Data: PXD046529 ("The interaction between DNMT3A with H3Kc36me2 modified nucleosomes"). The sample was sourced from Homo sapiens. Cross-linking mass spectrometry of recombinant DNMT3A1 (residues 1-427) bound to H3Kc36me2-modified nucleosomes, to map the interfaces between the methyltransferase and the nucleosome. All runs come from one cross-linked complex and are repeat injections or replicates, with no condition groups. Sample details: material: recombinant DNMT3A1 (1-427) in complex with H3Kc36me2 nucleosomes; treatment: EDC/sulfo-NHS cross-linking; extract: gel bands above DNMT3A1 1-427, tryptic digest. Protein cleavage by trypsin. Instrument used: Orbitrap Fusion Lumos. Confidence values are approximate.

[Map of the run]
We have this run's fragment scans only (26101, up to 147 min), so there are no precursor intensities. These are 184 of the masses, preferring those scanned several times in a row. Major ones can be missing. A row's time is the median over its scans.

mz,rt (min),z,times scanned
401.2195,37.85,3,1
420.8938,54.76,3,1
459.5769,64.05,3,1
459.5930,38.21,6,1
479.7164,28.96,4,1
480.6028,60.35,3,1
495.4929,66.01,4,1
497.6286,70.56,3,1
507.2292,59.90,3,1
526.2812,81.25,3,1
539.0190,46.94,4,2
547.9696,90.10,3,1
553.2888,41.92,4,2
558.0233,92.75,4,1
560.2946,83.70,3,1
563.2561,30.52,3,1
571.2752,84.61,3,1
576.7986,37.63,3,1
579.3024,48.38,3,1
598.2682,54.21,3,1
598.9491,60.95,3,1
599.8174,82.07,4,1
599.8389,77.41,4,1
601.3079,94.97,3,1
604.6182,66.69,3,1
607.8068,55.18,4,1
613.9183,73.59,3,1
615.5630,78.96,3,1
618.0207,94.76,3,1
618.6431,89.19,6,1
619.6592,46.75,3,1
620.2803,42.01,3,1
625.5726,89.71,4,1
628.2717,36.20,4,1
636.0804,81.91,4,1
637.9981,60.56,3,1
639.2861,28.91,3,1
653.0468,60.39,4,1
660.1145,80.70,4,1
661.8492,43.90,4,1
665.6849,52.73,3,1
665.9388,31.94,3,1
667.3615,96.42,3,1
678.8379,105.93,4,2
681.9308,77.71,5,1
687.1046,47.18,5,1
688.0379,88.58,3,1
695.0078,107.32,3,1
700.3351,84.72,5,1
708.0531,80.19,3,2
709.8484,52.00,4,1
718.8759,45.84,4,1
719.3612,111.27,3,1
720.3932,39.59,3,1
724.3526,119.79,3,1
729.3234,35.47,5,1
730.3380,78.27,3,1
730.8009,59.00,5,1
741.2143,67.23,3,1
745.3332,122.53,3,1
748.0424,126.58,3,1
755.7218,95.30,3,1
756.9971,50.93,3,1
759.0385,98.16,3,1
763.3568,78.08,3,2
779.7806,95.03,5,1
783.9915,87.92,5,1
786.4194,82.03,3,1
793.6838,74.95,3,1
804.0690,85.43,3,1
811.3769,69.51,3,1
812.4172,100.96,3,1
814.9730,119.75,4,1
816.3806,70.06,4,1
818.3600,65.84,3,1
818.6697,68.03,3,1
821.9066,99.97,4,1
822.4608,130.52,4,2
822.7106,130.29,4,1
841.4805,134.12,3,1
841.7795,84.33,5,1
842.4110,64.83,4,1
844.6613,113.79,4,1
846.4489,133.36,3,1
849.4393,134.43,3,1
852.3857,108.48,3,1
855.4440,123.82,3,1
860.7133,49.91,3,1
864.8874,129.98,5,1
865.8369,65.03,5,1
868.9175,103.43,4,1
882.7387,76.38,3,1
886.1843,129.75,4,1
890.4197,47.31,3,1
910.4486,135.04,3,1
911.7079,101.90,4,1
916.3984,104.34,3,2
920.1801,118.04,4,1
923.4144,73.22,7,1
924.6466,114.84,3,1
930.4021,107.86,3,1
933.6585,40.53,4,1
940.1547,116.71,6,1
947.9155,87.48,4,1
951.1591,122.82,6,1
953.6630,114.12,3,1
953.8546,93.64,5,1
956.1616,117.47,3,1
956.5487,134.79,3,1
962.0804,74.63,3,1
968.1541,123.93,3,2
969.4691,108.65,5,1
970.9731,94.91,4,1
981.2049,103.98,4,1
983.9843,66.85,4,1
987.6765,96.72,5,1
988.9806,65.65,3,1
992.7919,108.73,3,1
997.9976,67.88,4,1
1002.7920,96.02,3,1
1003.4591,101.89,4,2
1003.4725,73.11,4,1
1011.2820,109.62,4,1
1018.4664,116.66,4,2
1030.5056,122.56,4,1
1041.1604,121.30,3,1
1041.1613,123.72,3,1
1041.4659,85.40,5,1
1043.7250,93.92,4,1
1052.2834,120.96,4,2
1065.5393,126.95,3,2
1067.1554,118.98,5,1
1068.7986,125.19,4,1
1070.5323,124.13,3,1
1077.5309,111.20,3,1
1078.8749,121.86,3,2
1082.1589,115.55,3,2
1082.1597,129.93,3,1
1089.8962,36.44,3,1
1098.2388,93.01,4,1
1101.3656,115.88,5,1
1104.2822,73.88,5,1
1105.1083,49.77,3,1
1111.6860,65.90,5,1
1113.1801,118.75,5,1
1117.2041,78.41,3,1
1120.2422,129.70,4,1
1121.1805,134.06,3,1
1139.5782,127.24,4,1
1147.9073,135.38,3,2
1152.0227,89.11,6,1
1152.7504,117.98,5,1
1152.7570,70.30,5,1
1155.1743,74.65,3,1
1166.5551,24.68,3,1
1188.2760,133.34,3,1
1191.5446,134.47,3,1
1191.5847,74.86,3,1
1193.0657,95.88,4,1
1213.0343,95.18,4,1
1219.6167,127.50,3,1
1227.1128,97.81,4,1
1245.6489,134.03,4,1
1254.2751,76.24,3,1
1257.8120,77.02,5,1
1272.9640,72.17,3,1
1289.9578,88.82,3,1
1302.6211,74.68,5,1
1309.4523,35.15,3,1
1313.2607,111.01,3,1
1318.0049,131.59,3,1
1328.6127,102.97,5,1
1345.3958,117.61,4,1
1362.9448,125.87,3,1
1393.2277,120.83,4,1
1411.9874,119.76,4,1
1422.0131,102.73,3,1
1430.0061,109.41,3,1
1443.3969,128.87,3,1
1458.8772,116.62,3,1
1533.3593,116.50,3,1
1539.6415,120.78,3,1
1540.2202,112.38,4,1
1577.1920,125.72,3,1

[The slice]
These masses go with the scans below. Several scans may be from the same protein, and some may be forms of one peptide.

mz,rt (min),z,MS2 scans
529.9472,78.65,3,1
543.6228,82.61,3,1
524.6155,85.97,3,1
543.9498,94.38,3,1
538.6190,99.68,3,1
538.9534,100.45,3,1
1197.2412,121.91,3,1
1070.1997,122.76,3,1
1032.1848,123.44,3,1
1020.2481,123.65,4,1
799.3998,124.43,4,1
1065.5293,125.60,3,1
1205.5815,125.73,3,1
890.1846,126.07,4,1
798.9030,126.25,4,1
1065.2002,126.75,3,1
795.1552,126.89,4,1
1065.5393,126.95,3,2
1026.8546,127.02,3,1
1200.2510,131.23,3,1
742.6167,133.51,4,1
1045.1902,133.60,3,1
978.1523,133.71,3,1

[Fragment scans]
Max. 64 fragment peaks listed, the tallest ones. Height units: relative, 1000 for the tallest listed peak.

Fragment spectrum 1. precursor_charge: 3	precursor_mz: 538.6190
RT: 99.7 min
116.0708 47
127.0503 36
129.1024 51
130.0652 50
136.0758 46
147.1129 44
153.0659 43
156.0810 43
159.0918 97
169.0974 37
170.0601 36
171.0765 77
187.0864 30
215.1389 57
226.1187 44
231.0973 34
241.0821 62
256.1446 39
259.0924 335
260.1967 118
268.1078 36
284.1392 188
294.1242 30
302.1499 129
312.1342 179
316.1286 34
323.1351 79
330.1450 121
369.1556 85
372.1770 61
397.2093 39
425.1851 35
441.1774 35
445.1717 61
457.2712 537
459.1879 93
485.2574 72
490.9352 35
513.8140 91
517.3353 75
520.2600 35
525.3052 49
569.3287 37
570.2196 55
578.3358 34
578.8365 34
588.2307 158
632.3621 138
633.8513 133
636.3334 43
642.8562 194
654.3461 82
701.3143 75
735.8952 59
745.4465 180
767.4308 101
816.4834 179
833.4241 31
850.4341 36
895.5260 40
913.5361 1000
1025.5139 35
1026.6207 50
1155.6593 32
Peptide matches:
* [+42.0106]-TWEEIPALDKELK (85%)
* other (15%)
Protein: Maltose/maltodextrin-binding periplasmic protein (malE, P0AEX9, Escherichia coli)
Ions assigned:
mz,ion
147.11,y1
260.20,y2
517.34,y4
632.36,y5
745.45,y6
816.48,y7
913.54,y8
457.27,y8(2+)
1026.62,y9
513.81,y9(2+)
1155.66,y10
578.34,y10(2+)
642.86,y11(2+)
735.90,y12(2+)
490.94,y12(3+)
330.15,b2
459.19,b3
588.23,b4
701.31,b5
129.10,y1-H2O
895.53,y8-H2O
569.33,y10-H2O(2+)
633.85,y11-H2O(2+)
312.13,b2-H2O
441.18,b3-H2O
570.22,b4-H2O
116.07,a1
302.15,a2
169.10,internal PA
231.10,internal EE-CO
241.08,internal EE-H2O
259.09,internal EE
316.13,internal WE
372.18,internal EEI
397.21,internal PALD
445.17,internal WEE
525.31,internal PALDK
654.35,internal PALDKE
159.09,immonium W
578.84,y10(2+) M+1

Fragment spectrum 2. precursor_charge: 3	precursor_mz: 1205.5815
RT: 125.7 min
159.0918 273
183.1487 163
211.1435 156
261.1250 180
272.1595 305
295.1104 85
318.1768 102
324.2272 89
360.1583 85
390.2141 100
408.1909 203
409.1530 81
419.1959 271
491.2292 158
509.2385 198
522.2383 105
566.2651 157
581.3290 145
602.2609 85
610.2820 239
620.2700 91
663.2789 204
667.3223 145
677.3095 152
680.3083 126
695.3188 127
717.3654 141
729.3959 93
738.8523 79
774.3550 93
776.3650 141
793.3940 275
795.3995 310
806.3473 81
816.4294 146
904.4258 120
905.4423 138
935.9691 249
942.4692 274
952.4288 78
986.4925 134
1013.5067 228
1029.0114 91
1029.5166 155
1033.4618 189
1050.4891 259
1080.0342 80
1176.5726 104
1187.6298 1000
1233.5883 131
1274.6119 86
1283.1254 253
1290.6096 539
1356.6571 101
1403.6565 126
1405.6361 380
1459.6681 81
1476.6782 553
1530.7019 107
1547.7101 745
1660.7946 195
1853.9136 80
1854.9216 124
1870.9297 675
Peptide matches:
* SALM[+15.9949]FNLQEPYFTWPLIAADGGYAFK[+57.0215]YENGK (90%)
Protein: Maltose/maltodextrin-binding periplasmic protein (malE, P0AEX9, Escherichia coli)
Ions assigned:
mz,ion
318.18,y3
610.28,y5
795.40,y6
942.47,y7
1013.51,y8
1176.57,y9
1233.59,y10
1290.61,y11
1405.64,y12
1476.68,y13
1547.71,y14
774.36,y14(2+)
1660.79,y15
1870.93,y17
935.97,y17(2+)
1029.01,y18(2+)
1283.13,y22(2+)
272.16,b3
419.20,b4
566.27,b5
680.31,b6
793.39,b7
1050.49,b9
1853.91,y17-NH3
1274.61,y22-NH3(2+)
663.28,b6-NH3
729.40,b7-CH4SO
776.37,b7-NH3
904.43,b8-NH3
986.49,b9-CH4SO
1033.46,b9-NH3
183.15,internal PL-CO
211.14,internal PL
261.13,internal LM[+15.9949]
295.11,internal M[+15.9949]F
324.23,internal PLI
408.19,internal PYF
409.15,internal M[+15.9949]FN
509.24,internal PYFT
522.24,internal LM[+15.9949]FN
581.33,internal PLIAAD
695.32,internal PYFTW
159.09,immonium W
1029.52,y18(2+) M+1
1854.92,y17-NH3 M+1

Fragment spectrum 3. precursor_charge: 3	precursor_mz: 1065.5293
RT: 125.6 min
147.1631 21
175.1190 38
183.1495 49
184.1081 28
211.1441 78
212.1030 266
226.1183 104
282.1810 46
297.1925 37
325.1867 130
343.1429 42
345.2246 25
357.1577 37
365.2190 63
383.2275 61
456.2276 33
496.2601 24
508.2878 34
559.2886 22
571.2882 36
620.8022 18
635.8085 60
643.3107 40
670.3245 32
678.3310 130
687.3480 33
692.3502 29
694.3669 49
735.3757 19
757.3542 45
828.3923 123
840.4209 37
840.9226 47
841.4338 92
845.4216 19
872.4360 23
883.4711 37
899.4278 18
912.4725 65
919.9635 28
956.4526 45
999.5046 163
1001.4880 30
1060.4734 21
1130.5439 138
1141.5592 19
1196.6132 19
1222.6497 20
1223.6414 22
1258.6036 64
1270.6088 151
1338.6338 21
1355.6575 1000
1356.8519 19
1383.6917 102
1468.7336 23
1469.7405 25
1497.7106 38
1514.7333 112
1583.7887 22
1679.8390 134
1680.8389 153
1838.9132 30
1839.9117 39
Peptide matches:
* [+42.0106]-GKSALM[+15.9949]FNLQEPYFTWPLIAADGGYAFK with an M+1 precursor (40%)
* GK[+42.0106]SALM[+15.9949]FNLQEPYFTWPLIAADGGYAFK with an M+1 precursor (15%)
* other (45%)
Localization is not certain.
Protein: Maltose/maltodextrin-binding periplasmic protein (malE, P0AEX9, Escherichia coli), if the peptide is right
Ions assigned, assuming the first:
mz,ion
365.22,y3
757.35,y7
828.39,y8
899.43,y9
1222.65,y12

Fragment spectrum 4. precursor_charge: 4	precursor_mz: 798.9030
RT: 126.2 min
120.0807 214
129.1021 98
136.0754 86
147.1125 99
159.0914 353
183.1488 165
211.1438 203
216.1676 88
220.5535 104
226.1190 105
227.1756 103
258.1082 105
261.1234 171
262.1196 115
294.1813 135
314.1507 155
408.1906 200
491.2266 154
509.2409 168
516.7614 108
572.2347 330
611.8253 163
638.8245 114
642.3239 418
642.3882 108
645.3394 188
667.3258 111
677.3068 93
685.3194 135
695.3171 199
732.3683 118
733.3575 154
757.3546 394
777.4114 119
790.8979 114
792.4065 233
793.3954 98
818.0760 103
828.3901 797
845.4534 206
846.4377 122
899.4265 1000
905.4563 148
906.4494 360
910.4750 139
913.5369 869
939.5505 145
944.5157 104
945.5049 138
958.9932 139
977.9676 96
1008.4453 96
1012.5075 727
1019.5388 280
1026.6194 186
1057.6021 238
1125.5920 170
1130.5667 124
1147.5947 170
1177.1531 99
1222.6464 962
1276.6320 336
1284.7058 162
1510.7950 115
Peptide matches:
* GK[+57.0215]SALMFNLQEPYFTWPLIAADGGYAFK (60%)
* other (40%)
Protein: Maltose/maltodextrin-binding periplasmic protein (malE, P0AEX9, Escherichia coli), if the peptide is right
Ions assigned:
mz,ion
147.11,y1
294.18,y2
642.32,y6
757.35,y7
828.39,y8
899.43,y9
1012.51,y10
1125.59,y11
1222.65,y12
611.83,y12(2+)
958.99,y17(2+)
645.34,b6
792.41,b7
906.45,b8
1019.54,b9
1147.59,b10
1276.63,b11
638.82,b11(2+)
129.10,y1-H2O
226.12,b2-NH3
1130.57,b10-NH3
183.15,internal PL-CO
211.14,internal PL
227.18,internal LI
258.11,internal QE
261.12,internal PY
262.12,internal FN
408.19,internal PYF
509.24,internal PYFT
695.32,internal PYFTW
120.08,immonium F
136.08,immonium Y
159.09,immonium W

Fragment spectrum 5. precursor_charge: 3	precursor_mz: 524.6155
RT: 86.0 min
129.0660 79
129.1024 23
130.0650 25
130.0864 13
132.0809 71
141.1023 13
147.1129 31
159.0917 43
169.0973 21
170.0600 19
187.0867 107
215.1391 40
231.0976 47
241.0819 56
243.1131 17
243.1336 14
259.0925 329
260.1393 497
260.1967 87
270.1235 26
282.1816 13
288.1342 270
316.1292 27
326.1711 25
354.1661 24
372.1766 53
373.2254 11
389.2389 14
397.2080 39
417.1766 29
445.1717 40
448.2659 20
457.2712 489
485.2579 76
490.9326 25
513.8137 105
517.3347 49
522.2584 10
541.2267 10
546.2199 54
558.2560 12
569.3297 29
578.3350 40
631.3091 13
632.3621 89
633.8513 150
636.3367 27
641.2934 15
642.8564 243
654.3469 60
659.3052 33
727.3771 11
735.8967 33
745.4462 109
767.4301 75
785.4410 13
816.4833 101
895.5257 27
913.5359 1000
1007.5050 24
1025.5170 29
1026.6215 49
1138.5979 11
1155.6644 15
Compared with scan 1, the neutral mass is about 42.01 Da lighter. Recurring here: scan 1's y8(2+), y9, y9(2+), y10, y10(2+), y11(2+), y12(2+) and y12(3+). Moved by the same mass: that scan's b2 to 288.13, b3 to 417.18, b4 to 546.22, b5 to 659.31.
Peptide matches:
* TWEEIPALDKELK (99%)
Protein: Maltose/maltodextrin-binding periplasmic protein (malE, P0AEX9, Escherichia coli)
Ions assigned:
mz,ion
147.11,y1
260.20,y2
389.24,y3
517.33,y4
632.36,y5
745.45,y6
373.23,y6(2+)
816.48,y7
913.54,y8
457.27,y8(2+)
1026.62,y9
513.81,y9(2+)
1155.66,y10
578.34,y10(2+)
642.86,y11(2+)
735.90,y12(2+)
490.93,y12(3+)
288.13,b2
417.18,b3
546.22,b4
659.31,b5
129.10,y1-H2O
130.09,y1-NH3
895.53,y8-H2O
448.27,y8-H2O(2+)
569.33,y10-H2O(2+)
633.85,y11-H2O(2+)
727.38,y12-NH3(2+)
270.12,b2-H2O
641.29,b5-H2O
260.14,a2
631.31,a5
141.10,internal PA-CO
169.10,internal PA
215.14,internal EI-CO
231.10,internal EE-CO
241.08,internal EE-H2O
243.13,internal EI
259.09,internal EE
282.18,internal IPA
316.13,internal WE
354.17,internal EEI-H2O
372.18,internal EEI
397.21,internal PALD
445.17,internal WEE
558.26,internal WEEI
654.35,internal PALDKE
159.09,immonium W

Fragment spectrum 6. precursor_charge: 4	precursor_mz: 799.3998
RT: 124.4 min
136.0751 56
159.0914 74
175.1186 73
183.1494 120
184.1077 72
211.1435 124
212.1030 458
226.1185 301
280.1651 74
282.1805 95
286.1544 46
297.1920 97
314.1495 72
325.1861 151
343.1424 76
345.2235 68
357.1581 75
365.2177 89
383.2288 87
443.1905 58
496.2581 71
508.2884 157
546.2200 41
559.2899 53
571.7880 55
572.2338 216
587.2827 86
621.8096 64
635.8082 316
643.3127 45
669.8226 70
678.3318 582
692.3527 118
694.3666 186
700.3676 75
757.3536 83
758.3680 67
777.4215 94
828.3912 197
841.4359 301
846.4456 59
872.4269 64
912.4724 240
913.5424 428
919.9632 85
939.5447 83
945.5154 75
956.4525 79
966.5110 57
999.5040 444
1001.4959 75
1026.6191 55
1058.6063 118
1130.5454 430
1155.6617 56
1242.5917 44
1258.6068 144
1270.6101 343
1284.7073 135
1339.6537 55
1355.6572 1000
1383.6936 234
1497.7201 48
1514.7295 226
Peptide matches: unassigned

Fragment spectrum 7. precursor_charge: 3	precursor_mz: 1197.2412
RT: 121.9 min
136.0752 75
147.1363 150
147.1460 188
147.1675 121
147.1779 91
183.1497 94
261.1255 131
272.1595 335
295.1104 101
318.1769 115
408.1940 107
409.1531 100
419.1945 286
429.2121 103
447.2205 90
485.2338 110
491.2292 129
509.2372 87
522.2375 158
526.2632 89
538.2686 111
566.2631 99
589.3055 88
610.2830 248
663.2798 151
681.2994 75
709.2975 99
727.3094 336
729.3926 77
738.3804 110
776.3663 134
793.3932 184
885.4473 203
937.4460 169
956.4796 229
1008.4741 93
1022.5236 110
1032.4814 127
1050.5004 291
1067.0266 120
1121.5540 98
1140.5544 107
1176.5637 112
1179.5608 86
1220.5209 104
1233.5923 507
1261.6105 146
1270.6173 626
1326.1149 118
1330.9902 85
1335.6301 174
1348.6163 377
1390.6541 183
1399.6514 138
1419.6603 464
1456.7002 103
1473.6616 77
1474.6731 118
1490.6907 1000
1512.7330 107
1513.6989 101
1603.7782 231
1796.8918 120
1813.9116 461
Against scan 2, the neutral mass is about 25.02 Da lighter. The peaks in common include scan 2's b3, b4, b5, b7, b9, y3 and y5. Moved by the same mass, divided by the ion's charge: scan 2's y22(2+) to 1270.62.
Peptide matches:
* SALM[+15.9949]FNLQEPYFTW[+31.9898]PLIAADGGYAFKYENGK (85%)
* other (15%)
Protein: Maltose/maltodextrin-binding periplasmic protein (malE, P0AEX9, Escherichia coli)
Ions assigned:
mz,ion
318.18,y3
447.22,y4
610.28,y5
738.38,y6
885.45,y7
956.48,y8
1176.56,y10
1233.59,y11
1348.62,y12
1419.66,y13
1490.69,y14
1603.78,y15
1813.91,y17
1067.03,y19(2+)
1140.55,y20(2+)
1270.62,y22(2+)
1512.73,y26(2+)
272.16,b3
419.19,b4
566.26,b5
793.39,b7
1050.50,b9
429.21,y4-H2O
1473.66,y14-NH3
1796.89,y17-NH3
1261.61,y22-H2O(2+)
1326.11,y23-H2O(2+)
1390.65,y24-NH3(2+)
663.28,b6-NH3
729.39,b7-CH4SO
776.37,b7-NH3
1032.48,b9-H2O
538.27,a5
261.13,internal LM[+15.9949]
295.11,internal M[+15.9949]F
408.19,internal LM[+15.9949]F
409.15,internal M[+15.9949]FN
485.23,internal NLQE
509.24,internal PYFT
522.24,internal LM[+15.9949]FN
727.31,internal PYFTW[+31.9898]
136.08,immonium Y
1474.67,y14-NH3 M+1

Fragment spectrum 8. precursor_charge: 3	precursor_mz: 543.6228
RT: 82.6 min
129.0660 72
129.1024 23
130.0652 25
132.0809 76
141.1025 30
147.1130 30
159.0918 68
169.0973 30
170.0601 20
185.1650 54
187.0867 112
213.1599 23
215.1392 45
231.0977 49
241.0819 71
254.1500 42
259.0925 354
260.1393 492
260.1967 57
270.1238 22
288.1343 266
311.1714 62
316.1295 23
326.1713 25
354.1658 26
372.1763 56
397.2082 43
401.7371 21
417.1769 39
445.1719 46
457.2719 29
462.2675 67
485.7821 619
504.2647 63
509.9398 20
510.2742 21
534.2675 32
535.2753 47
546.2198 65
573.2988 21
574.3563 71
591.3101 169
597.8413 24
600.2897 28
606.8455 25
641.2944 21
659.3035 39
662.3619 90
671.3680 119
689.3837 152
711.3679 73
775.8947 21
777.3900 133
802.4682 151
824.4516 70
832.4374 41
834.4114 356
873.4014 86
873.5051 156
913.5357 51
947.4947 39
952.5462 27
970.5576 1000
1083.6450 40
Against scan 5, this peptide measures about 57.02 Da heavier. Recurring here: scan 5's b2, b3, b4, b5, y1 and y2. Shifted by that mass, divided by the ion's charge: that scan's y4 to 574.36, y5 to 689.38, y6 to 802.47, y6(2+) to 401.74, y7 to 873.51.
Peptide matches:
* TWEEIPALDK[+57.0215]ELK (55%)
* TWEEIPALDKE[+57.0215]LK (20%)
* other (25%)
Localization is not certain.
Protein: Maltose/maltodextrin-binding periplasmic protein (malE, P0AEX9, Escherichia coli), if the peptide is right
Ions assigned, assuming the first:
mz,ion
147.11,y1
260.20,y2
574.36,y4
689.38,y5
802.47,y6
401.74,y6(2+)
873.51,y7
970.56,y8
485.78,y8(2+)
1083.65,y9
606.85,y10(2+)
671.37,y11(2+)
509.94,y12(3+)
288.13,b2
417.18,b3
546.22,b4
659.30,b5
129.10,y1-H2O
952.55,y8-H2O
597.84,y10-H2O(2+)
662.36,y11-H2O(2+)
270.12,b2-H2O
641.29,b5-H2O
260.14,a2
141.10,internal PA-CO
169.10,internal PA
231.10,internal EE-CO
241.08,internal EE-H2O
259.09,internal EE
316.13,internal WE
354.17,internal EEI-H2O
372.18,internal EEI
397.21,internal PALD
445.17,internal WEE
711.37,internal PALDK[+57.0215]E
159.09,immonium W
510.27,y12(3+) M+1

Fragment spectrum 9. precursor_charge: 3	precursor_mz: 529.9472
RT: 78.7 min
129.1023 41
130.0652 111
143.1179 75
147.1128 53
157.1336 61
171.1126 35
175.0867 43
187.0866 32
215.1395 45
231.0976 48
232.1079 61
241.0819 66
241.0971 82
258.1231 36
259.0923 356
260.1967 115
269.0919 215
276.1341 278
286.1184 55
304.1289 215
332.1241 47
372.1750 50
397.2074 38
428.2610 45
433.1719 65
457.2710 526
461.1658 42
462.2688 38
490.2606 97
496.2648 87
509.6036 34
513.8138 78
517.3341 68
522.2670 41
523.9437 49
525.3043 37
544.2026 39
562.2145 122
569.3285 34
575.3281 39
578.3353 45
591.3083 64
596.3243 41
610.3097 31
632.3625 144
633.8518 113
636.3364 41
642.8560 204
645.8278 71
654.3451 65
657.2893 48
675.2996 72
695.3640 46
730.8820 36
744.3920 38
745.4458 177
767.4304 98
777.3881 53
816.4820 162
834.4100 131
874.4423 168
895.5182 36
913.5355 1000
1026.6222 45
Against scan 5, this peptide measures about 16.00 Da heavier. The peaks in common include that scan's y6, y7, y8, y8(2+), y9, y9(2+), y10(2+) and y11(2+). Moved by the same mass, divided by the ion's charge: scan 5's b2 to 304.13, b3 to 433.17, b4 to 562.21, b5 to 675.30, y12(3+) to 496.26.
Peptide matches:
* TW[+15.9949]EEIPALDKELK (75%)
* other (25%)
Protein: Maltose/maltodextrin-binding periplasmic protein (malE, P0AEX9, Escherichia coli), if the peptide is right
Ions assigned:
mz,ion
147.11,y1
260.20,y2
517.33,y4
632.36,y5
745.45,y6
816.48,y7
913.54,y8
457.27,y8(2+)
1026.62,y9
513.81,y9(2+)
578.34,y10(2+)
642.86,y11(2+)
496.26,y12(3+)
304.13,b2
433.17,b3
562.21,b4
675.30,b5
129.10,y1-H2O
895.52,y8-H2O
569.33,y10-H2O(2+)
633.85,y11-H2O(2+)
286.12,b2-H2O
544.20,b4-H2O
657.29,b5-H2O
276.13,a2
523.94,p-H2O(3+)
231.10,internal EE-CO
241.08,internal EE-H2O
259.09,internal EE
332.12,internal W[+15.9949]E
372.18,internal EEI
397.21,internal PALD
461.17,internal W[+15.9949]EE
525.30,internal PALDK
654.35,internal PALDKE

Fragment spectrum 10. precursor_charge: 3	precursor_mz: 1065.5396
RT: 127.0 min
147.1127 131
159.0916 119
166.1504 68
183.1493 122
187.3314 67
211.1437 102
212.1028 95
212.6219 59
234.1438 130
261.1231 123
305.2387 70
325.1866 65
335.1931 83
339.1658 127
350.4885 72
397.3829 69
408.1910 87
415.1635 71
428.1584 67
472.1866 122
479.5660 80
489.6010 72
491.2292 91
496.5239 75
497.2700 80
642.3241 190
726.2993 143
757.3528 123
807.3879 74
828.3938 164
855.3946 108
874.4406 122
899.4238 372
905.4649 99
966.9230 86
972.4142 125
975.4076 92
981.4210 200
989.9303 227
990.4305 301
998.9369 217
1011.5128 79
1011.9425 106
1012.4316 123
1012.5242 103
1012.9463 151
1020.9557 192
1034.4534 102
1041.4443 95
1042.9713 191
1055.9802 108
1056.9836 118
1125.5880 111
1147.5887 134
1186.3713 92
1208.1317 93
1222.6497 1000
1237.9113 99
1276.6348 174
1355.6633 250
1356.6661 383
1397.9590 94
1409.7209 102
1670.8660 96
Peptide matches:
* GK[+42.0106]SALM[+15.9949]FNLQEPYFTWPLIAADGGYAFK with an M+1 precursor (55%)
* [+42.0106]-GKSALM[+15.9949]FNLQEPYFTWPLIAADGGYAFK with an M+1 precursor (25%)
* other (20%)
Localization is not certain.
Protein: Maltose/maltodextrin-binding periplasmic protein (malE, P0AEX9, Escherichia coli), if the peptide is right
Ions assigned, assuming the first:
mz,ion
147.11,y1
642.32,y6
757.35,y7
828.39,y8
899.42,y9
1012.52,y10
1125.59,y11
1222.65,y12
1276.63,b22(2+)
1356.67,b12-H2O
408.19,internal PYF
159.09,immonium W

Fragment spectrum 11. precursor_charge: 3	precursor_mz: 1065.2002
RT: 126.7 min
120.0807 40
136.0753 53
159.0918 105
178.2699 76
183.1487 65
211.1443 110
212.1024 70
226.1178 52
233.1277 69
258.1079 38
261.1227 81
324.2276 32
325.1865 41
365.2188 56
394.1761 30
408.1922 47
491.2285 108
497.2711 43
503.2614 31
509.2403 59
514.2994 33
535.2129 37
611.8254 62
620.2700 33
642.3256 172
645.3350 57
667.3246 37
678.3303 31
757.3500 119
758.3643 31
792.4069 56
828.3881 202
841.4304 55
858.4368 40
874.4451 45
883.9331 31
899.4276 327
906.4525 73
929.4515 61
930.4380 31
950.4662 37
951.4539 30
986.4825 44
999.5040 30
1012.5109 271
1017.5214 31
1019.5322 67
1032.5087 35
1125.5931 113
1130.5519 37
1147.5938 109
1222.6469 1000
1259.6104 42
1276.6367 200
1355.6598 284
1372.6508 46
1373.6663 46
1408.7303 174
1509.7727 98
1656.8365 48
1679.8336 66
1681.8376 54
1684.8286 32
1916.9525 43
Peptide matches:
* GK[+42.0106]SALM[+15.9949]FNLQEPYFTWPLIAADGGYAFK (30%)
* [+42.0106]-GKSALM[+15.9949]FNLQEPYFTWPLIAADGGYAFK (5%)
* other (65%)
Localization is not certain.
Protein: Maltose/maltodextrin-binding periplasmic protein (malE, P0AEX9, Escherichia coli), if the peptide is right
Ions assigned, assuming the first:
mz,ion
365.22,y3
642.33,y6
757.35,y7
828.39,y8
899.43,y9
1012.51,y10
1125.59,y11
1222.65,y12
611.83,y12(2+)
1408.73,y13
1509.77,y14
1656.84,y15
1916.95,y17
986.48,b16(2+)
1276.64,b22(2+)
950.47,y17-NH3(2+)
1259.61,b11-H2O
183.15,internal PL-CO
211.14,internal PL
233.13,internal PY-CO
258.11,internal QE
261.12,internal PY
324.23,internal PLI
408.19,internal LM[+15.9949]F
503.26,internal FNLQ
509.24,internal PYFT
120.08,immonium F
136.08,immonium Y
159.09,immonium W

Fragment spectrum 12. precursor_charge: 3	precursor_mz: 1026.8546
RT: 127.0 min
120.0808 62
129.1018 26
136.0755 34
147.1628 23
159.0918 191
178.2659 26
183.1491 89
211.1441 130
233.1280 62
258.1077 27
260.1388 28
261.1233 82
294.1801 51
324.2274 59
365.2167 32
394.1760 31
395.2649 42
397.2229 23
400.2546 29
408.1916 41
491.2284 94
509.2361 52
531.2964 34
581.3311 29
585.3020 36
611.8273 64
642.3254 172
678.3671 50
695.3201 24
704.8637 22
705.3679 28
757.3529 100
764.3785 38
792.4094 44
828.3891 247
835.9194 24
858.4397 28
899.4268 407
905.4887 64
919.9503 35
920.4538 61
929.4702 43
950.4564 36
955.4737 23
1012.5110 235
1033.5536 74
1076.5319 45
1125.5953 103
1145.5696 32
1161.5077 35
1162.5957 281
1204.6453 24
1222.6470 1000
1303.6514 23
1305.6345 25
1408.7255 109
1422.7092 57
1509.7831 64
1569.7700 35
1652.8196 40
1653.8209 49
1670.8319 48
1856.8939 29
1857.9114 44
Peptide matches:
* KSALMFNLQEPYFTWPLIAADGGYAFK (99%)
Protein: Maltose/maltodextrin-binding periplasmic protein (malE, P0AEX9, Escherichia coli)
Ions assigned:
mz,ion
294.18,y2
365.22,y3
585.30,y5
642.33,y6
757.35,y7
828.39,y8
899.43,y9
1012.51,y10
1125.60,y11
1222.65,y12
611.83,y12(2+)
1408.73,y13
704.86,y13(2+)
1509.78,y14
400.25,b4
531.30,b5
678.37,b6
792.41,b7
905.49,b8
1033.55,b9
1162.60,b10
1422.71,b12
1569.77,b13
1670.83,b14
835.92,b14(2+)
1856.89,b15
129.10,y1-H2O
1204.65,y12-H2O
950.46,y17-NH3(2+)
1145.57,b10-NH3
1652.82,b14-H2O
1653.82,b14-NH3
919.95,b15-H2O(2+)
920.45,b15-NH3(2+)
183.15,internal PL-CO
211.14,internal PL
233.13,internal PY-CO
258.11,internal QE
261.12,internal PY
324.23,internal PLI
395.26,internal PLIA
397.22,internal WPL
408.19,internal PYF
509.24,internal PYFT
581.33,internal PLIAAD
695.32,internal PYFTW
120.08,immonium F
136.08,immonium Y
159.09,immonium W
705.37,y13(2+) M+1
1857.91,b15 M+1

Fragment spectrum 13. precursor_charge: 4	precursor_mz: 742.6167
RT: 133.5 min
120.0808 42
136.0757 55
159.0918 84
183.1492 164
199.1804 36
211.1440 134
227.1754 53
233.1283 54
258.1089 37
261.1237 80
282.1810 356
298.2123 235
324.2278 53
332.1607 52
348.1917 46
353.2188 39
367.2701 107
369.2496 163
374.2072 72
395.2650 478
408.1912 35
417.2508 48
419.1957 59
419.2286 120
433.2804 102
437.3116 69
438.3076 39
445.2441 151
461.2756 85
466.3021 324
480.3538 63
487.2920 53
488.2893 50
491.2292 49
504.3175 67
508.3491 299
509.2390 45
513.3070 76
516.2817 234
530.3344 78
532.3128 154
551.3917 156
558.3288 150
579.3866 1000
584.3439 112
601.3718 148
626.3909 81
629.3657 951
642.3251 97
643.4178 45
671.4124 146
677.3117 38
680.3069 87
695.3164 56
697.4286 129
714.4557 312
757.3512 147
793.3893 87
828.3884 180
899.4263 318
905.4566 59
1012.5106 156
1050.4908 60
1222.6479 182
Peptide matches:
* SALM[+15.9949]FNLQEPYFTWPLIAADGGYAFK with an M+1 precursor (90%)
Protein: Maltose/maltodextrin-binding periplasmic protein (malE, P0AEX9, Escherichia coli)
Ions assigned:
mz,ion
642.33,y6
757.35,y7
828.39,y8
899.43,y9
1012.51,y10
1222.65,y12
419.20,b4
680.31,b6
793.39,b7
1050.49,b9
348.19,y3-NH3
120.08,immonium F
136.08,immonium Y
159.09,immonium W

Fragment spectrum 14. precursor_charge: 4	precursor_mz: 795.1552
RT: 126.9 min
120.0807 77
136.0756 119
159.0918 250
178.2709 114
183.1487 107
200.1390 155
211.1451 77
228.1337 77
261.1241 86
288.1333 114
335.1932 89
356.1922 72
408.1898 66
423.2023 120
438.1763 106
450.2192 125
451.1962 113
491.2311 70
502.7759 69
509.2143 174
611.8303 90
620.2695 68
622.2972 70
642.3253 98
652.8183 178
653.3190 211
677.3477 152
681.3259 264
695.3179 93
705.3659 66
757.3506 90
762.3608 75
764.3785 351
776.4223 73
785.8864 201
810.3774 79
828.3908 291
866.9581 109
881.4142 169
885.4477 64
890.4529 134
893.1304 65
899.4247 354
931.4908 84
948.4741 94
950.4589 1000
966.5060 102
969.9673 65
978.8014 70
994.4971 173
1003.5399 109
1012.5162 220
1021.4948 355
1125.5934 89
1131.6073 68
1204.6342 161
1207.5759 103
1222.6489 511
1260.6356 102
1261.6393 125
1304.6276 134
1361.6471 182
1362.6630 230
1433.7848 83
Peptide matches:
* GK[+42.0470]SALMFNLQEPYFTWPLIAADGGYAFK (35%)
* other (65%)
Protein: Maltose/maltodextrin-binding periplasmic protein (malE, P0AEX9, Escherichia coli), if the peptide is right
Ions assigned:
mz,ion
642.33,y6
757.35,y7
828.39,y8
899.42,y9
450.22,y9(2+)
1012.52,y10
1125.59,y11
1222.65,y12
611.83,y12(2+)
502.78,b9(2+)
1261.64,b11
885.45,b15(2+)
810.38,y8-H2O
881.41,y9-H2O
994.50,y10-H2O
1204.63,y12-H2O
950.46,y17-NH3(2+)
211.15,b2-NH3
969.97,b16-NH3(2+)
200.14,internal NL-CO
228.13,internal NL
261.12,internal PY
288.13,internal TW
356.19,internal NLQ
408.19,internal PYF
695.32,internal PYFTW
120.08,immonium F
136.08,immonium Y
159.09,immonium W

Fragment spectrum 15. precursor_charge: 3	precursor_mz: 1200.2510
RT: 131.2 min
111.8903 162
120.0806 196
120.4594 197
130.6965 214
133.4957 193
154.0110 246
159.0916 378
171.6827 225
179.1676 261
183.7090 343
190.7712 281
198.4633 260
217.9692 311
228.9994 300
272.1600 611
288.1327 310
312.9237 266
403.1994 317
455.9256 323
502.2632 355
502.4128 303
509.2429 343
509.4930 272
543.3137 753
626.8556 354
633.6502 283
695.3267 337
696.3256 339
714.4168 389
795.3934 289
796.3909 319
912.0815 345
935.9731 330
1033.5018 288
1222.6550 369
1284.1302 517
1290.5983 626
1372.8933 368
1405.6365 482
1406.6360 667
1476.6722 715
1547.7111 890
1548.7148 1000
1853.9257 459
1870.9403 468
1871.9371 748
Peptide matches:
* SALMFNLQEPYFTWPLIAADGGYAFK[+57.0215]YENGK (25%)
* SALMFNLQEPYFTWPLIAADGGYAFKYE[+57.0215]NGK (10%)
* other (65%)
Localization is not certain.
Protein: Maltose/maltodextrin-binding periplasmic protein (malE, P0AEX9, Escherichia coli), if the peptide is right
Ions assigned, assuming the first:
mz,ion
795.39,y6
1290.60,y11
1405.64,y12
1476.67,y13
1547.71,y14
1870.94,y17
935.97,y17(2+)
272.16,b3
403.20,b4
1853.93,y17-NH3
120.08,immonium F
159.09,immonium W
1406.64,y12 M+1
1548.71,y14 M+1
1871.94,y17 M+1

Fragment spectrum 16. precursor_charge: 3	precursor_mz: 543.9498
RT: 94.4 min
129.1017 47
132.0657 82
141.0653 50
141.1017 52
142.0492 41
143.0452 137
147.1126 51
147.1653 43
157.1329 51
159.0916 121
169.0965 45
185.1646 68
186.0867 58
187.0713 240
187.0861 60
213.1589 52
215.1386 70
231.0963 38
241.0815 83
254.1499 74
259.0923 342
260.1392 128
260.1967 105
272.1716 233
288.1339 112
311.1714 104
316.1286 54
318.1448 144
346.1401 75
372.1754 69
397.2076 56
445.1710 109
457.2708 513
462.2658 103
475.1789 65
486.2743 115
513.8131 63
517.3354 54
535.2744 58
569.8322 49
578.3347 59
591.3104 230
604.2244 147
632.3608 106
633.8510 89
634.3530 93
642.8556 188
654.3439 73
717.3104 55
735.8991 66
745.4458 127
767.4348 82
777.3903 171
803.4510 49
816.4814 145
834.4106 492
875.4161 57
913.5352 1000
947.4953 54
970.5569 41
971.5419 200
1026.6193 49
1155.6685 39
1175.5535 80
Peptide matches: none found

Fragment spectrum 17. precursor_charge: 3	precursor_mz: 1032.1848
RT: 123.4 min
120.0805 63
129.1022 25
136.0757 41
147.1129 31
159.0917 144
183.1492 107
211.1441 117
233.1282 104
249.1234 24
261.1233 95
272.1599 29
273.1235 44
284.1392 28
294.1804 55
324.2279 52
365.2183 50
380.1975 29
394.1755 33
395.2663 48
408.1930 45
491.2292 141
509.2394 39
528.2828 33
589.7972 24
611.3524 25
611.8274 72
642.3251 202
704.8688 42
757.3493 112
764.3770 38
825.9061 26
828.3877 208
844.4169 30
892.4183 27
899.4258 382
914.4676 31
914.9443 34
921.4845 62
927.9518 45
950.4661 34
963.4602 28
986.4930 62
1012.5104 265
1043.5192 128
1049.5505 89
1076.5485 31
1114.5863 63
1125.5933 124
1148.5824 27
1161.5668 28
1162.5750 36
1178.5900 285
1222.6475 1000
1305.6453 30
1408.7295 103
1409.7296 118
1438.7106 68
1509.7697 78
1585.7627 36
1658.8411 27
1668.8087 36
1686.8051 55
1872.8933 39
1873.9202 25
Against scan 12, this peptide measures about 15.99 Da heavier. Recurring here: that scan's y9, y10, y11, y12, y12(2+), y13, y13(2+) and y14. Shifted by that mass: scan 12's b8 to 921.48, b9 to 1049.55, b10 to 1178.59, b12 to 1438.71, b13 to 1585.76.
Peptide matches:
* KSALM[+15.9949]FNLQEPYFTWPLIAADGGYAFK (99%)
Protein: Maltose/maltodextrin-binding periplasmic protein (malE, P0AEX9, Escherichia coli)
Ions assigned:
mz,ion
147.11,y1
294.18,y2
365.22,y3
528.28,y4
642.33,y6
757.35,y7
828.39,y8
899.43,y9
1012.51,y10
1125.59,y11
1222.65,y12
611.83,y12(2+)
1408.73,y13
704.87,y13(2+)
1509.77,y14
921.48,b8
1049.55,b9
1178.59,b10
589.80,b10(2+)
1438.71,b12
1585.76,b13
1686.81,b14
1872.89,b15
129.10,y1-H2O
950.47,y17-NH3(2+)
1114.59,b10-CH4SO
1161.57,b10-NH3
1668.81,b14-H2O
927.95,b15-H2O(2+)
183.15,internal PL-CO
211.14,internal PL
233.13,internal PY-CO
249.12,internal FT
261.12,internal PY
272.16,internal SAL
284.14,internal WP
324.23,internal PLI
395.27,internal PLIA
408.19,internal LM[+15.9949]F
509.24,internal PYFT
120.08,immonium F
136.08,immonium Y
159.09,immonium W
1162.58,b10-NH3 M+1
1409.73,y13 M+1

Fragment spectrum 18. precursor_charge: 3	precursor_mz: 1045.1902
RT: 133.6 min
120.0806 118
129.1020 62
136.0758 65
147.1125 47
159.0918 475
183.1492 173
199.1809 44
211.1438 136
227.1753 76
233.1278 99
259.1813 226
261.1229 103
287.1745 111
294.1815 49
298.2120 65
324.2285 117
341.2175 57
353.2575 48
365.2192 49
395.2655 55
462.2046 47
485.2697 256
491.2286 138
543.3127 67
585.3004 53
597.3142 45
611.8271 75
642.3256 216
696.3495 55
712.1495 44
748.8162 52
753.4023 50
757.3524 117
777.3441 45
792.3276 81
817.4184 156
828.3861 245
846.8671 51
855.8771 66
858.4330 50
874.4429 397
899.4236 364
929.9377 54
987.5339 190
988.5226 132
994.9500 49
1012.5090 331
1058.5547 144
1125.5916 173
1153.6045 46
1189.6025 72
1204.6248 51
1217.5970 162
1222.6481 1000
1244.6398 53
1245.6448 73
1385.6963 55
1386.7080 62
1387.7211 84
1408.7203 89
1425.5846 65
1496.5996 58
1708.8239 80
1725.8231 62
Peptide matches:
* GKSALM[+15.9949]FNLQE[-18.0106]PYFTWPLIAADGGYAFK (20%)
* GKS[-18.0106]ALM[+15.9949]FNLQEPYFTWPLIAADGGYAFK (15%)
* other (65%)
Localization is not certain.
Protein: Maltose/maltodextrin-binding periplasmic protein (malE, P0AEX9, Escherichia coli), if the peptide is right
Ions assigned, assuming the first:
mz,ion
147.11,y1
294.18,y2
365.22,y3
585.30,y5
642.33,y6
757.35,y7
828.39,y8
899.42,y9
1012.51,y10
1125.59,y11
1222.65,y12
611.83,y12(2+)
1408.72,y13
1217.60,b11
1725.82,b15
129.10,y1-H2O
1204.62,y12-H2O
696.35,y13-NH3(2+)
1153.60,b11-CH4SO
1708.82,b15-NH3
1189.60,a11
183.15,internal PL-CO
199.18,internal LI-CO
211.14,internal PL
227.18,internal LI
233.13,internal PY-CO
261.12,internal PY
298.21,internal LIA
324.23,internal PLI
395.27,internal PLIA
120.08,immonium F
136.08,immonium Y
159.09,immonium W

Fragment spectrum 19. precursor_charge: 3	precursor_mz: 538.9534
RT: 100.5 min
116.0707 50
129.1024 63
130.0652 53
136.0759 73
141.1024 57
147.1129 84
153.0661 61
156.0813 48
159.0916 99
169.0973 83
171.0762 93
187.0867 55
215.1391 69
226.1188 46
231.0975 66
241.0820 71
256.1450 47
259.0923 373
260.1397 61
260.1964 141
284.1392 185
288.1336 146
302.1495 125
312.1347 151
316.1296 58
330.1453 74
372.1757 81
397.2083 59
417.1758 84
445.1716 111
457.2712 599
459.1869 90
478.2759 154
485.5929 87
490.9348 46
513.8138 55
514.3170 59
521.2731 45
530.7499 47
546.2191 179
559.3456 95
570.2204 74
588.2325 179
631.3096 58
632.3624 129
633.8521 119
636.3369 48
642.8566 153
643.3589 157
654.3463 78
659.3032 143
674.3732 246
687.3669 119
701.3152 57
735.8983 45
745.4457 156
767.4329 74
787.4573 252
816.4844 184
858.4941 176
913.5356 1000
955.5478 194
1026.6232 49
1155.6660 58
Peptide matches:
* [+42.0106]-TWEEIPALDKELK with an M+1 precursor (99%)
Protein: Maltose/maltodextrin-binding periplasmic protein (malE, P0AEX9, Escherichia coli)
Ions assigned:
mz,ion
147.11,y1
260.20,y2
632.36,y5
745.45,y6
816.48,y7
913.54,y8
457.27,y8(2+)
1026.62,y9
513.81,y9(2+)
1155.67,y10
642.86,y11(2+)
735.90,y12(2+)
490.93,y12(3+)
330.15,b2
459.19,b3
588.23,b4
701.32,b5
129.10,y1-H2O
633.85,y11-H2O(2+)
312.13,b2-H2O
570.22,b4-H2O
116.07,a1
302.15,a2
141.10,internal PA-CO
169.10,internal PA
231.10,internal EE-CO
241.08,internal EE-H2O
259.09,internal EE
288.13,internal WE-CO
316.13,internal WE
372.18,internal EEI
397.21,internal PALD
445.17,internal WEE
654.35,internal PALDKE
159.09,immonium W
514.32,y9(2+) M+1
643.36,y11(2+) M+1

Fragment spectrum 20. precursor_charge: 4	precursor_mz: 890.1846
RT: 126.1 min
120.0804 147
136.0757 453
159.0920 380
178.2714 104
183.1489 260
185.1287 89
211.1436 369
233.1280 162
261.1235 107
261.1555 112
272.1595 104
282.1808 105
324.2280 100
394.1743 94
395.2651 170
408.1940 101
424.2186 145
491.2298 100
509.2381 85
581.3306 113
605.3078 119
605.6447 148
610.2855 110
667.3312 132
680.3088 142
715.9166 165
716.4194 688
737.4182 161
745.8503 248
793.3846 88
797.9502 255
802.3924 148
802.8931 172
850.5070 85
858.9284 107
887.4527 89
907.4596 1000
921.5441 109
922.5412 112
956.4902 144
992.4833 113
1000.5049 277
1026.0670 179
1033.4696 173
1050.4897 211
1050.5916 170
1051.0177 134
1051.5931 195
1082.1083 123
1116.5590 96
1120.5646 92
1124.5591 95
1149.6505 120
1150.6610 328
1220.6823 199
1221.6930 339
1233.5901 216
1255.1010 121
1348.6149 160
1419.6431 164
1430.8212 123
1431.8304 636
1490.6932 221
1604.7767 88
Relative to scan 2, the neutral mass is about 57.01 Da lighter. The peaks in common include that scan's b3, b6, b7, b9 and y5. Moved by the same mass: that scan's y8 to 956.49, y11 to 1233.59, y12 to 1348.61, y13 to 1419.64, y14 to 1490.69.
Peptide matches:
* SALM[+15.9949]FNLQEPYFTWPLIAADGGYAFKYENGK (99%)
Protein: Maltose/maltodextrin-binding periplasmic protein (malE, P0AEX9, Escherichia coli)
Ions assigned:
mz,ion
610.29,y5
956.49,y8
1233.59,y11
1348.61,y12
1419.64,y13
1490.69,y14
745.85,y14(2+)
802.39,y15(2+)
858.93,y16(2+)
907.46,y17(2+)
605.31,y17(3+)
1000.50,y18(2+)
667.33,y18(3+)
1051.02,y19(2+)
1124.56,y20(2+)
272.16,b3
680.31,b6
793.38,b7
1050.49,b9
1033.47,b9-NH3
183.15,internal PL-CO
185.13,internal AL
211.14,internal PL
233.13,internal PY-CO
261.12,internal PY
324.23,internal PLI
395.27,internal PLIA
408.19,internal LM[+15.9949]F
509.24,internal PYFT
581.33,internal PLIAAD
120.08,immonium F
136.08,immonium Y
159.09,immonium W
605.64,y17(3+) M+1
802.89,y15(2+) M+1

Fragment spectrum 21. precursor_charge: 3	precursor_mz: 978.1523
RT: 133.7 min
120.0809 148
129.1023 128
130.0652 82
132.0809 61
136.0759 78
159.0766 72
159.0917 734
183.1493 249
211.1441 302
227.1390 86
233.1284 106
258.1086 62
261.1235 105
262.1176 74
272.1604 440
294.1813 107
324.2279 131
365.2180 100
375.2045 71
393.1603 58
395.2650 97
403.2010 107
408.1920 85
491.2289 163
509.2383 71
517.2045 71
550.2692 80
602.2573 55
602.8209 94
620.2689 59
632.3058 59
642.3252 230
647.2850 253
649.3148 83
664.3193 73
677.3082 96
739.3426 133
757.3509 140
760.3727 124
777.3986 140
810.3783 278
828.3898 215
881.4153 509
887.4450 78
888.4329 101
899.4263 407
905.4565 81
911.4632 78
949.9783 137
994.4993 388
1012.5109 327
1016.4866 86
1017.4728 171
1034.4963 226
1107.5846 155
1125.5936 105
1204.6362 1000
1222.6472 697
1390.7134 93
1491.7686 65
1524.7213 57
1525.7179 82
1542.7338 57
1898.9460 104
Peptide matches: no reliable match

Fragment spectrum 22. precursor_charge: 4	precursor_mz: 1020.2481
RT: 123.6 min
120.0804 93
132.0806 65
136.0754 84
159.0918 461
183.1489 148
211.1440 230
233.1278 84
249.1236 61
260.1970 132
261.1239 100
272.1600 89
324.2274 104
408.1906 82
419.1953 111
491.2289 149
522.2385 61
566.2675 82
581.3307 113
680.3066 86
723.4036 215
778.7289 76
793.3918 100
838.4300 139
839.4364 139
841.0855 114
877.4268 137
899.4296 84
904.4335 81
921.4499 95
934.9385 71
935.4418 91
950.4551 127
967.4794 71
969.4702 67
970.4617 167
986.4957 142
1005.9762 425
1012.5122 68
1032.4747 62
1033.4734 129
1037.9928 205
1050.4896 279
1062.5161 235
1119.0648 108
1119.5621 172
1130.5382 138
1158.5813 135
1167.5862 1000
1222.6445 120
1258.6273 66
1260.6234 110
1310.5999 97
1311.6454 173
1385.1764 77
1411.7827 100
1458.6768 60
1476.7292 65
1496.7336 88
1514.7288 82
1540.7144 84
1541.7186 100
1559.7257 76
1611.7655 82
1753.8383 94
Compared with scan 2, the neutral mass is about 463.24 Da heavier. Shared peaks include scan 2's b3, b4, b5, b6, b7 and b9. Moved by the same mass, divided by the ion's charge: scan 2's y6 to 1258.63 (y10 here), y8 to 1476.73 (y12 here), y11 to 1753.84 (y15 here), y14(2+) to 1005.98 (y18(2+) here), y17(2+) to 1167.59 (y21(2+) here).
Peptide matches:
* SALM[+15.9949]FNLQEPYFTWPLIAADGGYAFKYEN[+0.9840]GKYDIK (99%)
Protein: Maltose/maltodextrin-binding periplasmic protein (malE, P0AEX9, Escherichia coli)
Ions assigned:
mz,ion
260.20,y2
723.40,y6
838.43,y7
967.48,y8
1130.54,y9
1258.63,y10
1476.73,y12
1753.84,y15
877.43,y15(2+)
934.94,y16(2+)
970.46,y17(2+)
1005.98,y18(2+)
1062.52,y19(2+)
1119.06,y20(2+)
1167.59,y21(2+)
778.73,y21(3+)
1260.62,y22(2+)
1514.73,y26(2+)
272.16,b3
419.20,b4
566.27,b5
680.31,b6
793.39,b7
921.45,b8
1050.49,b9
1310.60,b11
950.46,y8-NH3
1158.58,y21-H2O(2+)
904.43,b8-NH3
986.50,b9-CH4SO
1032.47,b9-H2O
1033.47,b9-NH3
1540.71,b13-H2O
1611.77,b28-H2O(2+)
183.15,internal PL-CO
211.14,internal PL
233.13,internal PY-CO
249.12,internal FT
261.12,internal PY
324.23,internal PLI
408.19,internal PYF
522.24,internal LM[+15.9949]FN
581.33,internal PLIAAD
120.08,immonium F
136.08,immonium Y
159.09,immonium W
839.44,y7 M+1
935.44,y16(2+) M+1
1119.56,y20(2+) M+1
1541.72,b13-H2O M+1

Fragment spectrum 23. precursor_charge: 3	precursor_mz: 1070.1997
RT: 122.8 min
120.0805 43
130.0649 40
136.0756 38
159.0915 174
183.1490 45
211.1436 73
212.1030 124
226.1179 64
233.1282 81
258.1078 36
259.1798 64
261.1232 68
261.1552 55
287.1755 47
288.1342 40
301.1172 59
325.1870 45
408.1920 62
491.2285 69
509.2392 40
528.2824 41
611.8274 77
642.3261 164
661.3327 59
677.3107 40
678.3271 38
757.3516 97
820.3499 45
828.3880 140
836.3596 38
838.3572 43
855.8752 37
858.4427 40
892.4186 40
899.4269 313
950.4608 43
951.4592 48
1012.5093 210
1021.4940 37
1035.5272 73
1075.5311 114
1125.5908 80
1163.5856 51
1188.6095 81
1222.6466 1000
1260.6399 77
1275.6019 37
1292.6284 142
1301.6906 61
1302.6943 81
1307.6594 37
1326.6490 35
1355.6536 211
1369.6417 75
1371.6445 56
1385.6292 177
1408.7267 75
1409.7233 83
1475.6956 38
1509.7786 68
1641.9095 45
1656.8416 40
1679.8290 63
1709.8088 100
Peptide matches:
* GK[+57.0215]SALM[+15.9949]FNLQEPYFTWPLIAADGGYAFK (40%)
* [+57.0215]-GKSALM[+15.9949]FNLQEPYFTWPLIAADGGYAFK (35%)
* other (25%)
Localization is not certain.
Protein: Maltose/maltodextrin-binding periplasmic protein (malE, P0AEX9, Escherichia coli), if the peptide is right
Ions assigned, assuming the first:
mz,ion
528.28,y4
642.33,y6
757.35,y7
828.39,y8
899.43,y9
1012.51,y10
1125.59,y11
1222.65,y12
611.83,y12(2+)
1408.73,y13
1509.78,y14
1656.84,y15
661.33,b6
1035.53,b9
1163.59,b10
1292.63,b11
950.46,y17-NH3(2+)
226.12,b2-NH3
858.44,b8-CH4SO
1275.60,b11-NH3
892.42,b15-NH3(2+)
183.15,internal PL-CO
211.14,internal PL
233.13,internal PY-CO
258.11,internal QE
261.12,internal PY
288.13,internal TW
408.19,internal LM[+15.9949]F
509.24,internal PYFT
120.08,immonium F
136.08,immonium Y
159.09,immonium W
1409.72,y13 M+1

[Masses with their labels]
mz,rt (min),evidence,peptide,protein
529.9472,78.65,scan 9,TW[+15.9949]EEIPALDKELK (uncertain),"malE, if the peptide is right"
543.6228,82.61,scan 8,TWEEIPALDK[+57.0215]ELK (uncertain),"malE, if the peptide is right"
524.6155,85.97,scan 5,TWEEIPALDKELK,malE
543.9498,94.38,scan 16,no label,-
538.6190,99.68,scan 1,[+42.0106]-TWEEIPALDKELK,malE
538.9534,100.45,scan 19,[+42.0106]-TWEEIPALDKELK with an M+1 precursor,malE
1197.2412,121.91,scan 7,SALM[+15.9949]FNLQEPYFTW[+31.9898]PLIAADGGYAFKYENGK,malE
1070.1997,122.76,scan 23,GK[+57.0215]SALM[+15.9949]FNLQEPYFTWPLIAADGGYAFK (only a guess),"malE, if the peptide is right"
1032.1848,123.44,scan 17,KSALM[+15.9949]FNLQEPYFTWPLIAADGGYAFK,malE
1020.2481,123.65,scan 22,SALM[+15.9949]FNLQEPYFTWPLIAADGGYAFKYEN[+0.9840]GKYDIK,malE
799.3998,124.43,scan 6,no label,-
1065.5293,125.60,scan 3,[+42.0106]-GKSALM[+15.9949]FNLQEPYFTWPLIAADGGYAFK with an M+1 precursor (only a guess),"malE, if the peptide is right"
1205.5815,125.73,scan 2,SALM[+15.9949]FNLQEPYFTWPLIAADGGYAFK[+57.0215]YENGK,malE
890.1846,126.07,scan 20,SALM[+15.9949]FNLQEPYFTWPLIAADGGYAFKYENGK,malE
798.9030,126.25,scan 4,GK[+57.0215]SALMFNLQEPYFTWPLIAADGGYAFK (uncertain),"malE, if the peptide is right"
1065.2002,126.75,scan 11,GK[+42.0106]SALM[+15.9949]FNLQEPYFTWPLIAADGGYAFK (only a guess),"malE, if the peptide is right"
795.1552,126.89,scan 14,GK[+42.0470]SALMFNLQEPYFTWPLIAADGGYAFK (only a guess),"malE, if the peptide is right"
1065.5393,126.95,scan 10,GK[+42.0106]SALM[+15.9949]FNLQEPYFTWPLIAADGGYAFK with an M+1 precursor (uncertain),"malE, if the peptide is right"
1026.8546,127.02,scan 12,KSALMFNLQEPYFTWPLIAADGGYAFK,malE
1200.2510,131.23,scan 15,SALMFNLQEPYFTWPLIAADGGYAFK[+57.0215]YENGK (only a guess),"malE, if the peptide is right"
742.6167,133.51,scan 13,SALM[+15.9949]FNLQEPYFTWPLIAADGGYAFK with an M+1 precursor,malE
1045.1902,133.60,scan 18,GKSALM[+15.9949]FNLQE[-18.0106]PYFTWPLIAADGGYAFK (only a guess),"malE, if the peptide is right"
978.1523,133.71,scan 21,no label,-

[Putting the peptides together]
- Scans 1, 2, 5, 7, 12, 13, 17, 19, 20 and 22: 5 peptides of Maltose/maltodextrin-binding periplasmic protein (malE, P0AEX9, Escherichia coli). These scans cover residues 154-166 and 170-205 of its 396 residues. Scans 3, 4, 8, 9, 10, 11, 14, 15, 18 and 23 may belong here too.